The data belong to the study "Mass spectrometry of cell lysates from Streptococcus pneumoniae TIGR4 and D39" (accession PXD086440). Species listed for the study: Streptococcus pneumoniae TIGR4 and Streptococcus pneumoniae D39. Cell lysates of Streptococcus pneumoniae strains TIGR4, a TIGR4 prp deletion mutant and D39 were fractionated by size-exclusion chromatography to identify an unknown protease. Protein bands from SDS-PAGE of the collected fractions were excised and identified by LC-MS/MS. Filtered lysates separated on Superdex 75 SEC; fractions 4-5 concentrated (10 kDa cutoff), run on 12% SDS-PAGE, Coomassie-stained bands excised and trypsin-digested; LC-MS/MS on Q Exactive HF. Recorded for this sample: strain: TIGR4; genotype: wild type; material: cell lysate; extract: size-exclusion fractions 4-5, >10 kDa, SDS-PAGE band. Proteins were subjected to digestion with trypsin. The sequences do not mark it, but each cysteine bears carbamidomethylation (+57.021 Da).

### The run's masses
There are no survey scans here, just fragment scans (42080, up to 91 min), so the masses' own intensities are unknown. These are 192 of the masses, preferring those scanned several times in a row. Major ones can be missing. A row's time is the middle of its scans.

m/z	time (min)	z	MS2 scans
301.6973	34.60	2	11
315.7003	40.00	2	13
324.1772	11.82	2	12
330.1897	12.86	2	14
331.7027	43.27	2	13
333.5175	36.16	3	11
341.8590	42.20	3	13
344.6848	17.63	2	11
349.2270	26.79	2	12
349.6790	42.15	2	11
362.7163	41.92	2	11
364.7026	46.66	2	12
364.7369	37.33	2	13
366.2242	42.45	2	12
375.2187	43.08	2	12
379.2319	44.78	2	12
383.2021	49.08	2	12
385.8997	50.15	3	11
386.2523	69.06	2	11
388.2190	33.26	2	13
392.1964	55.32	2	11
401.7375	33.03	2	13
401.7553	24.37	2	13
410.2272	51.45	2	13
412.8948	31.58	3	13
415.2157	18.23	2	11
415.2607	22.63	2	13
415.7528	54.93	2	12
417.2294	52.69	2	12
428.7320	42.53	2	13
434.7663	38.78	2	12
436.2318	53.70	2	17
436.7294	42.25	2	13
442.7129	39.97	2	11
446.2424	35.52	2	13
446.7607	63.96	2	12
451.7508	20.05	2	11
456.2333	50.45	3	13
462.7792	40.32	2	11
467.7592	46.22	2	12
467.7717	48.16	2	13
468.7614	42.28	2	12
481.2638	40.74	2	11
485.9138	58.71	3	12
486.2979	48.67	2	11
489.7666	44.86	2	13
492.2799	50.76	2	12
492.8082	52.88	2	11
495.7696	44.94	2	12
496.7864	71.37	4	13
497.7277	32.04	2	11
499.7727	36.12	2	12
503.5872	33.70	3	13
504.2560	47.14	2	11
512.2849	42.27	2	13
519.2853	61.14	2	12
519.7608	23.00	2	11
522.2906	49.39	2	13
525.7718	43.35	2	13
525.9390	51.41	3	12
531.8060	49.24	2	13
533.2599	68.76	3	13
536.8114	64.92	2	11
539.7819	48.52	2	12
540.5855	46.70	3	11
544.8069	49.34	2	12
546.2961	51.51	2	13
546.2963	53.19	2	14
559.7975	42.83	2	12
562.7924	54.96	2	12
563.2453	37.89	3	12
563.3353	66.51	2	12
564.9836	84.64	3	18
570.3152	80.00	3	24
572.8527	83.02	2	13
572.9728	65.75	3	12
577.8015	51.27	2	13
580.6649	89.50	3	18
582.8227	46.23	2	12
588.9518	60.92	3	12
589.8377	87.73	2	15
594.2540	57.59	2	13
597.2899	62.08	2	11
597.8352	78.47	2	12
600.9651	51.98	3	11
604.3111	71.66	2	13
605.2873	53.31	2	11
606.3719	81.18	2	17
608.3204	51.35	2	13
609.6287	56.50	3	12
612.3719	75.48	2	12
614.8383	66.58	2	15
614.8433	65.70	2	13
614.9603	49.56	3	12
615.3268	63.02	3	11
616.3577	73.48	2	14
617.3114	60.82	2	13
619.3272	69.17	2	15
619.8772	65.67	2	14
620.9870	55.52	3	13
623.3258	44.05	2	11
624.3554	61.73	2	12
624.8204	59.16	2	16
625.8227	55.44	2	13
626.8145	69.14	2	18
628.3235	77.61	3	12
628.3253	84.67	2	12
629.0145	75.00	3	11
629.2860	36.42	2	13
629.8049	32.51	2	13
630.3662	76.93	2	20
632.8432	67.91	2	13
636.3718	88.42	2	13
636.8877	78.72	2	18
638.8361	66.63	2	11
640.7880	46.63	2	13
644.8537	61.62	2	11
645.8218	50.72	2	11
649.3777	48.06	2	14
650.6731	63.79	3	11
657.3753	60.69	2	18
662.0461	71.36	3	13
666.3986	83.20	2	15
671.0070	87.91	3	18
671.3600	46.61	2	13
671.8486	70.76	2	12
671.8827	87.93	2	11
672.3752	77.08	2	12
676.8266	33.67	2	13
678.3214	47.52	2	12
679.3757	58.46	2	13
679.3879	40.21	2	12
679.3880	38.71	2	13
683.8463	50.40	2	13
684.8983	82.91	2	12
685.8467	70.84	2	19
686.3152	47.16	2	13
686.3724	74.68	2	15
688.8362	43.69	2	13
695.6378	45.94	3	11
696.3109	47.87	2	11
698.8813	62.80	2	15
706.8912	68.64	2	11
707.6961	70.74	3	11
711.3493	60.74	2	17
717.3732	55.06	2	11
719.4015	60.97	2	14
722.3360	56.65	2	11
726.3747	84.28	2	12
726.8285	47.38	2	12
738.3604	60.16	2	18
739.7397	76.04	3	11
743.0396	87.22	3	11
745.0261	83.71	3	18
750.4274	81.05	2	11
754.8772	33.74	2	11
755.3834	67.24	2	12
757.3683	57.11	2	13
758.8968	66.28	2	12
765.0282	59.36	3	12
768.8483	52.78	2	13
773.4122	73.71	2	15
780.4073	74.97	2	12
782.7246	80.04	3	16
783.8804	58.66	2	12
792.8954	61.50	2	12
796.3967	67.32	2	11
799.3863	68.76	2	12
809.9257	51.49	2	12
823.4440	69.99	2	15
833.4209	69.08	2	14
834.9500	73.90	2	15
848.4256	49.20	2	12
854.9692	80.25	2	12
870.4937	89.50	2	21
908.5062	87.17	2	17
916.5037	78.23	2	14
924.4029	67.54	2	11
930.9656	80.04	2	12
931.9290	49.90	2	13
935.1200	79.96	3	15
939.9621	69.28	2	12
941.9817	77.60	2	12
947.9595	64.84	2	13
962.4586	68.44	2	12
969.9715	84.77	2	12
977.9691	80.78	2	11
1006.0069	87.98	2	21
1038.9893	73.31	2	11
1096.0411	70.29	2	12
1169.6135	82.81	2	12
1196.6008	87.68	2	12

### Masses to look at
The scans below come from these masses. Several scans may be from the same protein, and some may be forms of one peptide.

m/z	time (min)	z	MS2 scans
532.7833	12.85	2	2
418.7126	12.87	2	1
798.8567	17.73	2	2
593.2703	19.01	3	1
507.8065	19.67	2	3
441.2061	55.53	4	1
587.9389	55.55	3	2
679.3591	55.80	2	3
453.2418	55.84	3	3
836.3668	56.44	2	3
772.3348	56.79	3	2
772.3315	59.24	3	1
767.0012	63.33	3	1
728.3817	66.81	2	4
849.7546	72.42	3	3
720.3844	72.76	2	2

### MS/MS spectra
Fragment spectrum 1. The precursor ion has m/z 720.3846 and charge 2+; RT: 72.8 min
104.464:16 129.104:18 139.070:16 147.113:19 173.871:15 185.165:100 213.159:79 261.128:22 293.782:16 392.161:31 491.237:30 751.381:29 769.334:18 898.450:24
Possible peptides: {"IVVTEFPYMVNK": "90%"}
Protein: DNA gyrase subunit A (gyrA, P72524)
Fragment matches:
* 129.104 = y1-H2O
* 147.113 = y1
* 185.165 = a2
* 213.159 = b2
* 392.161 = int PYM
* 751.381 = y6
* 898.450 = y7

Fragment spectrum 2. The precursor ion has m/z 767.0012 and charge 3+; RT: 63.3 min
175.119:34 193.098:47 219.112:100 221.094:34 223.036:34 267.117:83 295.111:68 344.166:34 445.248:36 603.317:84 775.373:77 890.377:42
Possible peptides: {"YMLVDGHGNFGSMDGDSAAAQR": "60%"}
Protein: DNA gyrase subunit A (gyrA, P72524), if the peptide is right
Fragment matches:
* 175.119 = y1
* 267.117 = a2
* 295.111 = b2
* 445.248 = y4
* 603.317 = y6
* 775.373 = y8

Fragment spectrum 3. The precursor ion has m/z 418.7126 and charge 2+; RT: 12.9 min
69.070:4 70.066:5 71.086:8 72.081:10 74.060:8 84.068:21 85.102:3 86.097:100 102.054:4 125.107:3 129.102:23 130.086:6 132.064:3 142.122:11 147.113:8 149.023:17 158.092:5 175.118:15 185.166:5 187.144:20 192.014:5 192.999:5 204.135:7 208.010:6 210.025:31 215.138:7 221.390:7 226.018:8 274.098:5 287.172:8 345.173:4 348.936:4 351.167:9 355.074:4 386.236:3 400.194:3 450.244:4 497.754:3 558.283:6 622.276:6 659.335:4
Possible peptides: {"ITGDVM(+15.99)GK": "99%"}
Protein: DNA gyrase subunit A (gyrA, P72524)
Fragment matches:
* 72.081 = immonium V
* 74.060 = immonium T
* 86.097 = immonium L/I
* 129.102 = y1-H2O
* 130.086 = y1-NH3
* 147.113 = y1
* 187.144 = a2
* 204.135 = y2
* 215.138 = b2
* 287.172 = y3-CH4SO
* 351.167 = y3
* 386.236 = y4-CH4SO
* 450.244 = y4
* 622.276 = y6
* 659.335 = y7-CH4SO

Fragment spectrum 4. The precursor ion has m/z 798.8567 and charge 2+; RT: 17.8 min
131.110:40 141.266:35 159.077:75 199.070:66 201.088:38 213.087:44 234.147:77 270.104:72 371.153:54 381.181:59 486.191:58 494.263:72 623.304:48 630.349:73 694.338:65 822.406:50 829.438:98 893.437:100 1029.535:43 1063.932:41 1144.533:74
Possible peptides: {"ASETDAEAQAELM(+15.99)SK": "99%"}
Protein: DNA gyrase subunit A (gyrA, P72524)
Fragment matches:
* 159.077 = b2
* 201.088 = int AE
* 234.147 = y2
* 270.104 = b3-H2O
* 371.153 = b4-H2O
* 381.181 = y3
* 486.191 = b5-H2O
* 494.263 = y4
* 623.304 = y5
* 630.349 = y6-CH4SO
* 694.338 = y6
* 822.406 = y7
* 829.438 = y8-CH4SO
* 893.437 = y8

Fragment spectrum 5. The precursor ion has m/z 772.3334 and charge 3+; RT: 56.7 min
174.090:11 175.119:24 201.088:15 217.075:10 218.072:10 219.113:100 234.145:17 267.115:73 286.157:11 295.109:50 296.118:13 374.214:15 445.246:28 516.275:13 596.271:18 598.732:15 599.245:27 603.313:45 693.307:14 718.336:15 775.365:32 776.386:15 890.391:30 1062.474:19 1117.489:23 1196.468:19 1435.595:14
Possible peptides: {"YMLVDGHGNFGSM(+15.99)DGDSAAAQR": "90%"}
Protein: DNA gyrase subunit A (gyrA, P72524)
Fragment matches:
* 175.119 = y1
* 267.115 = a2
* 295.109 = b2
* 374.214 = y3
* 445.246 = y4
* 596.271 = b11(2+)
* 603.313 = y6
* 718.336 = y7
* 775.365 = y8
* 890.391 = y9
* 1117.489 = b10-NH3

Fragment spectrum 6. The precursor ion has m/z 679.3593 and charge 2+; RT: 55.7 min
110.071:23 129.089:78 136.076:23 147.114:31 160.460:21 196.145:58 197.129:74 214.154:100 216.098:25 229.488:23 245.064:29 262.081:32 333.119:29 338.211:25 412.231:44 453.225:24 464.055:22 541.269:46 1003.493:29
Possible peptides: {"QILDAYIEHQK": "90%"}
Protein: DNA gyrase subunit A (gyrA, P72524)
Fragment matches:
* 110.071 = immonium H
* 136.076 = immonium Y
* 147.114 = y1
* 214.154 = a2
* 338.211 = b3-NH3
* 412.231 = y3
* 541.269 = y4
* 1003.493 = y8

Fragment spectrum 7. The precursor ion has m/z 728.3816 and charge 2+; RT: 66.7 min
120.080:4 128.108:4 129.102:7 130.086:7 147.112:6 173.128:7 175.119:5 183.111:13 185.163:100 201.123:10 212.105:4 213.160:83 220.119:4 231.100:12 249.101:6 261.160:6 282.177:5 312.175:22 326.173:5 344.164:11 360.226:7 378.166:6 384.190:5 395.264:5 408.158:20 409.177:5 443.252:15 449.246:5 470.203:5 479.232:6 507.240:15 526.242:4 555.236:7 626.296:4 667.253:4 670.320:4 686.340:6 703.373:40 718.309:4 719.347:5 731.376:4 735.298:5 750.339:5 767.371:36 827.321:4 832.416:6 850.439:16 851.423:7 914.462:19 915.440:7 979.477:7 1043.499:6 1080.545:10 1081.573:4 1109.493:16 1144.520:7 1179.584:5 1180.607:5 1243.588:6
Compared with scan 1, the neutral mass is about 15.99 Da heavier. Shared peaks include that scan's b2 and y1. Shifted by that mass: scan 1's y6 to 767.371, y7 to 914.462.
Possible peptides: {"IVVTEFPYM(+15.99)VNK": "99%"}
Protein: DNA gyrase subunit A (gyrA, P72524)
Fragment matches:
* 120.080 = immonium F
* 129.102 = y1-H2O
* 130.086 = y1-NH3
* 147.112 = y1
* 173.128 = int VT-CO
* 183.111 = int VT-H2O
* 185.163 = a2
* 201.123 = int VT
* 213.160 = b2
* 261.160 = y2
* 360.226 = y3
* 378.166 = int TEF
* 384.190 = y6(2+)
* 395.264 = b4-H2O
* 408.158 = int PYM(+15.99)
* 670.320 = y5
* 703.373 = y6-CH4SO
* 750.339 = y6-NH3
* 767.371 = y6
* 850.439 = y7-CH4SO
* 914.462 = y7
* 1043.499 = y8
* 1144.520 = y9
* 1243.588 = y10

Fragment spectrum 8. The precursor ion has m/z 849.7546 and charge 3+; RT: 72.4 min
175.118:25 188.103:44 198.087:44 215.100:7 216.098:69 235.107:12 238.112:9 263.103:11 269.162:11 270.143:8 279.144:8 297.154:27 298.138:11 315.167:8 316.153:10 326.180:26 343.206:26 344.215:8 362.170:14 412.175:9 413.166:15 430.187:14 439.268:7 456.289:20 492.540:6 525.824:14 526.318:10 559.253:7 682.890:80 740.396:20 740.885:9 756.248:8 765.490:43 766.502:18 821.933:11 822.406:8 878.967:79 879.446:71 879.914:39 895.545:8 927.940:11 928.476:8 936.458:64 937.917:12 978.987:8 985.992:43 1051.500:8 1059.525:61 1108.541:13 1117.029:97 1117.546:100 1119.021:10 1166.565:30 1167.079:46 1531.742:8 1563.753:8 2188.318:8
Possible peptides: {"NTVDFVDNYDANEREPLVLPAR": "99%"}
Protein: DNA gyrase subunit A (gyrA, P72524)
Fragment matches:
* 175.118 = y1
* 188.103 = a2
* 198.087 = b2-H2O
* 215.100 = int VD
* 216.098 = b2
* 235.107 = int DF-CO
* 263.103 = int DF
* 297.154 = b3-H2O
* 298.138 = b3-NH3
* 315.167 = b3
* 326.180 = y3-NH3
* 343.206 = y3
* 362.170 = int VDF
* 412.175 = b4-H2O
* 413.166 = b4-NH3
* 430.187 = b4
* 439.268 = y4-NH3
* 456.289 = y4
* 525.824 = y9(2+)
* 559.253 = b5-H2O
* 682.890 = y12(2+)
* 740.396 = y13(2+)
* 765.490 = y7
* 821.933 = y14(2+)
* 878.967 = y15(2+)
* 927.940 = y16-NH3(2+)
* 936.458 = y16(2+)
* 985.992 = y17(2+)
* 1059.525 = y18(2+)
* 1108.541 = y19-NH3(2+)
* 1117.029 = y19(2+)
* 1166.565 = y20(2+)

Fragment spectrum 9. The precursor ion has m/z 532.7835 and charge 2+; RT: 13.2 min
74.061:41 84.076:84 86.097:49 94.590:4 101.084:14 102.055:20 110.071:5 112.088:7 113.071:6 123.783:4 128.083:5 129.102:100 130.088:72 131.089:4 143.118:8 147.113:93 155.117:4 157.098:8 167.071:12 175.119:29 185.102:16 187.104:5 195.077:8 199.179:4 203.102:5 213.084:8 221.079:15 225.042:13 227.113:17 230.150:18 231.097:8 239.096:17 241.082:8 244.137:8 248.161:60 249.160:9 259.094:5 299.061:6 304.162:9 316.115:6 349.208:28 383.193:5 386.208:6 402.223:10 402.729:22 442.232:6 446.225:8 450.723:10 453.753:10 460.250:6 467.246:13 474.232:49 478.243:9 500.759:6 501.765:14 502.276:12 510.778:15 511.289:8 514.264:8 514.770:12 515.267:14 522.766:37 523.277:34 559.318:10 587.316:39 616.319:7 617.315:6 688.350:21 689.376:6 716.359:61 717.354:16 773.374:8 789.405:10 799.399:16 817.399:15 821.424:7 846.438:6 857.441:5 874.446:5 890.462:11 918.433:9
Possible peptides: {"SRTEIETTK": "99%"}
Protein: DNA gyrase subunit A (gyrA, P72524)
Fragment matches:
* 74.061 = immonium T
* 86.097 = immonium L/I
* 102.055 = immonium E
* 112.088 = immonium R-NH3
* 129.102 = y1-H2O
* 130.088 = y1-NH3
* 147.113 = y1
* 227.113 = b2-NH3
* 230.150 = y2-H2O
* 244.137 = b2
* 248.161 = y2
* 349.208 = y3
* 450.723 = b8-H2O(2+)
* 474.232 = b4
* 478.243 = y4
* 559.318 = a5
* 587.316 = b5
* 716.359 = b6
* 789.405 = a7
* 799.399 = b7-H2O
* 817.399 = b7
* 821.424 = y7

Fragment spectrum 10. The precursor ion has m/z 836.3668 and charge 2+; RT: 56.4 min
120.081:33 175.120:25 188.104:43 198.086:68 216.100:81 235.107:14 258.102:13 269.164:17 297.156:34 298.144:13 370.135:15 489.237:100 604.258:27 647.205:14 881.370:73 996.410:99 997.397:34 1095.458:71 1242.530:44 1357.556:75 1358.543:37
Possible peptides: {"NTVDFVDNYDANER": "99%"}
Protein: DNA gyrase subunit A (gyrA, P72524)
Fragment matches:
* 120.081 = immonium F
* 175.120 = y1
* 188.104 = a2
* 198.086 = b2-H2O
* 216.100 = b2
* 297.156 = b3-H2O
* 298.144 = b3-NH3
* 489.237 = y4
* 604.258 = y5
* 881.370 = y7
* 996.410 = y8
* 1095.458 = y9
* 1242.530 = y10
* 1357.556 = y11

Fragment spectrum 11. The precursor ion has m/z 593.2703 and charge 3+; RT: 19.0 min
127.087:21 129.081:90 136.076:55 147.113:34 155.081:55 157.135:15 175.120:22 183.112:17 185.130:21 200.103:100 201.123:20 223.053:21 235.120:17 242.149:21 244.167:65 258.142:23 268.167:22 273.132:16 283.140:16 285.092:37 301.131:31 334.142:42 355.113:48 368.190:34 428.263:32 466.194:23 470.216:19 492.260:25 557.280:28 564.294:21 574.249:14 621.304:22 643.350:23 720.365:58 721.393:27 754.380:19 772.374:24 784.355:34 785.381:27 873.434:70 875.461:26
Possible peptides: {"YHPHGDSSIYEAM(+15.99)VR": "90%"}
Protein: DNA gyrase subunit A (gyrA, P72524)
Fragment matches:
* 136.076 = immonium Y
* 175.120 = y1
* 273.132 = a2
* 301.131 = b2
* 428.263 = y4-CH4SO
* 492.260 = y4
* 574.249 = b5-H2O
* 621.304 = y5
* 720.365 = y6-CH4SO
* 784.355 = y6

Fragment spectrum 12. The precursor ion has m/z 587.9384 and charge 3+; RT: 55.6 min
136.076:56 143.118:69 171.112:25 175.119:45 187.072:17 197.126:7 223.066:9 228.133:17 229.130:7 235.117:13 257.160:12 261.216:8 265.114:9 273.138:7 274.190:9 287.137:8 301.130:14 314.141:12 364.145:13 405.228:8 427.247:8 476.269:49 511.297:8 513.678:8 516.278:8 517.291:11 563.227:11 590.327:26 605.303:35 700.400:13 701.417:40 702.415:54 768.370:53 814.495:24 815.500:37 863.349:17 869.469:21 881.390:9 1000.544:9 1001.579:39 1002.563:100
Compared with scan 11, this peptide measures about 16.00 Da lighter. Shared peaks include scan 11's b2 and y1. Moved by the same mass: that scan's y4 to 476.269, y5 to 605.303, y6 to 768.370.
Possible peptides: {"YHPHGDSSIYEAMVR": "99%"}
Protein: DNA gyrase subunit A (gyrA, P72524)
Fragment matches:
* 136.076 = immonium Y
* 175.119 = y1
* 257.160 = y2-NH3
* 273.138 = a2
* 274.190 = y2
* 301.130 = b2
* 405.228 = y3
* 476.269 = y4
* 605.303 = y5
* 768.370 = y6
* 863.349 = b8-H2O

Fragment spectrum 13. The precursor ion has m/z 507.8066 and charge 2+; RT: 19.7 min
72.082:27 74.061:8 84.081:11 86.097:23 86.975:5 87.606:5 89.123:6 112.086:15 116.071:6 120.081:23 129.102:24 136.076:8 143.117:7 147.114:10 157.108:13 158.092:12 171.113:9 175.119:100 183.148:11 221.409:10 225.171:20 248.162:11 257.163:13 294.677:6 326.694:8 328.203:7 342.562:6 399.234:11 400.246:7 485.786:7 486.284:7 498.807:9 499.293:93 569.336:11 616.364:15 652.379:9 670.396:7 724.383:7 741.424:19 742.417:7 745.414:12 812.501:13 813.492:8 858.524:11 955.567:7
Possible peptides: {"RIEGITAVR": "99%"}
Protein: DNA gyrase subunit A (gyrA, P72524)
Fragment matches:
* 72.082 = immonium V
* 74.061 = immonium T
* 86.097 = immonium L/I
* 112.086 = immonium R-NH3
* 143.117 = int GI-CO
* 157.108 = y1-H2O
* 158.092 = y1-NH3
* 171.113 = int GI
* 175.119 = y1
* 257.163 = y2-NH3
* 326.694 = b6-H2O(2+)
* 328.203 = y3-NH3
* 399.234 = b3
* 498.807 = precursor-H2O(2+)
* 499.293 = precursor-NH3(2+)
* 569.336 = b5
* 652.379 = b6-H2O
* 670.396 = b6
* 741.424 = b7
* 745.414 = y7

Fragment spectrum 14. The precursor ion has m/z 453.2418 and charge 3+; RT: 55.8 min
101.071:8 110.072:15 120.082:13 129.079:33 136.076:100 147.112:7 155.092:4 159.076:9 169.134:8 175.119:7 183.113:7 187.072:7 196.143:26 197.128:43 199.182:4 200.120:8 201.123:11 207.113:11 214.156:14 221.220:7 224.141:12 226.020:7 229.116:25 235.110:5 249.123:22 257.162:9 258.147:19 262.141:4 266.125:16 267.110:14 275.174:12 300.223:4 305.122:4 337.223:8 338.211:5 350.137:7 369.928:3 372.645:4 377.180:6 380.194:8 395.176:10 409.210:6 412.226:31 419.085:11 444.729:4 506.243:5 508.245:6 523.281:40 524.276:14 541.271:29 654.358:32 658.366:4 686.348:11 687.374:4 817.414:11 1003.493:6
Same neutral mass as scan 6, in a different charge state and at about the same time. Recurring here: that scan's y1, y3, y4 and y8.
Possible peptides: {"QILDAYIEHQK": "99%"}
Protein: DNA gyrase subunit A (gyrA, P72524)
Fragment matches:
* 101.071 = a1
* 110.072 = immonium H
* 136.076 = immonium Y
* 147.112 = y1
* 159.076 = int DA-CO
* 187.072 = int DA
* 201.123 = int LD-CO
* 214.156 = a2
* 224.141 = b2-H2O
* 229.116 = int LD
* 258.147 = y2-NH3
* 266.125 = int HQ
* 275.174 = y2
* 337.223 = b3-H2O
* 338.211 = b3-NH3
* 409.210 = y6(2+)
* 412.226 = y3
* 444.729 = y7(2+)
* 508.245 = int IEHQ
* 523.281 = b5-H2O
* 524.276 = b5-NH3
* 541.271 = y4
* 654.358 = y5
* 686.348 = b6-H2O
* 817.414 = y6
* 1003.493 = y8

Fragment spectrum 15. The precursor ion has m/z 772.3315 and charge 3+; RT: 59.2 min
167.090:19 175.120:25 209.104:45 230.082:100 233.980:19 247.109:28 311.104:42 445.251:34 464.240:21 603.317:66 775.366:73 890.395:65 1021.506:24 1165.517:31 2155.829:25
Same precursor as scan 5, but 3 min later. A modification may sit on another residue here, which would move the fragments between the two sites. Recurring here: that scan's y1, y4, y6, y8 and y9.
Possible peptides: {"YM(+15.99)LVDGHGNFGSMDGDSAAAQR": "90%"}
Protein: DNA gyrase subunit A (gyrA, P72524)
Fragment matches:
* 175.120 = y1
* 247.109 = b2-CH4SO
* 311.104 = b2
* 445.251 = y4
* 603.317 = y6
* 775.366 = y8
* 890.395 = y9

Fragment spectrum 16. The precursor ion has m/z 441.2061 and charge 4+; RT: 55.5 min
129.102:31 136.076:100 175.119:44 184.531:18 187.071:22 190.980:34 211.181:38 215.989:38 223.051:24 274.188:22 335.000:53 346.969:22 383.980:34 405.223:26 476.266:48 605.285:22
Same neutral mass as scan 12, at another charge and at about the same time. The peaks in common include scan 12's y1, y2, y3 and y4.
Possible peptides: {"YHPHGDSSIYEAMVR": "90%"}
Protein: DNA gyrase subunit A (gyrA, P72524)
Fragment matches:
* 136.076 = immonium Y
* 175.119 = y1
* 274.188 = y2
* 405.223 = y3
* 476.266 = y4
* 605.285 = y11-H2O(2+)

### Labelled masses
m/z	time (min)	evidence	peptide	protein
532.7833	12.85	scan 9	SRTEIETTK	gyrA
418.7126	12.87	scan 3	ITGDVM(+15.99)GK	gyrA
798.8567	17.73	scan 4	ASETDAEAQAELM(+15.99)SK	gyrA
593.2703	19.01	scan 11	YHPHGDSSIYEAM(+15.99)VR	gyrA
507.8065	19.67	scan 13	RIEGITAVR	gyrA
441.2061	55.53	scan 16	YHPHGDSSIYEAMVR	gyrA
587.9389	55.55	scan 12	YHPHGDSSIYEAMVR	gyrA
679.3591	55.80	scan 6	QILDAYIEHQK	gyrA
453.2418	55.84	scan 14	QILDAYIEHQK	gyrA
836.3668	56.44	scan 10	NTVDFVDNYDANER	gyrA
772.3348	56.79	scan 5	YMLVDGHGNFGSM(+15.99)DGDSAAAQR	gyrA
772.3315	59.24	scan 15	YM(+15.99)LVDGHGNFGSMDGDSAAAQR	gyrA
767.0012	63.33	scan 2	YMLVDGHGNFGSMDGDSAAAQR (uncertain)	gyrA, if the peptide is right
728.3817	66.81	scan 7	IVVTEFPYM(+15.99)VNK	gyrA
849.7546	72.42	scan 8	NTVDFVDNYDANEREPLVLPAR	gyrA
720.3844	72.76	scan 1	IVVTEFPYMVNK	gyrA

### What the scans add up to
- Scans 1, 3, 4, 5, 6, 7, 8, 9, 10, 11, 12, 13, 14, 15 and 16: 10 peptides of DNA gyrase subunit A (gyrA, P72524). These scans cover residues 67-89, 98-119, 139-160, 242-250, 256-267, 282-290, 346-356 and 396-410 of its 822 residues. Scan 2 may belong here too.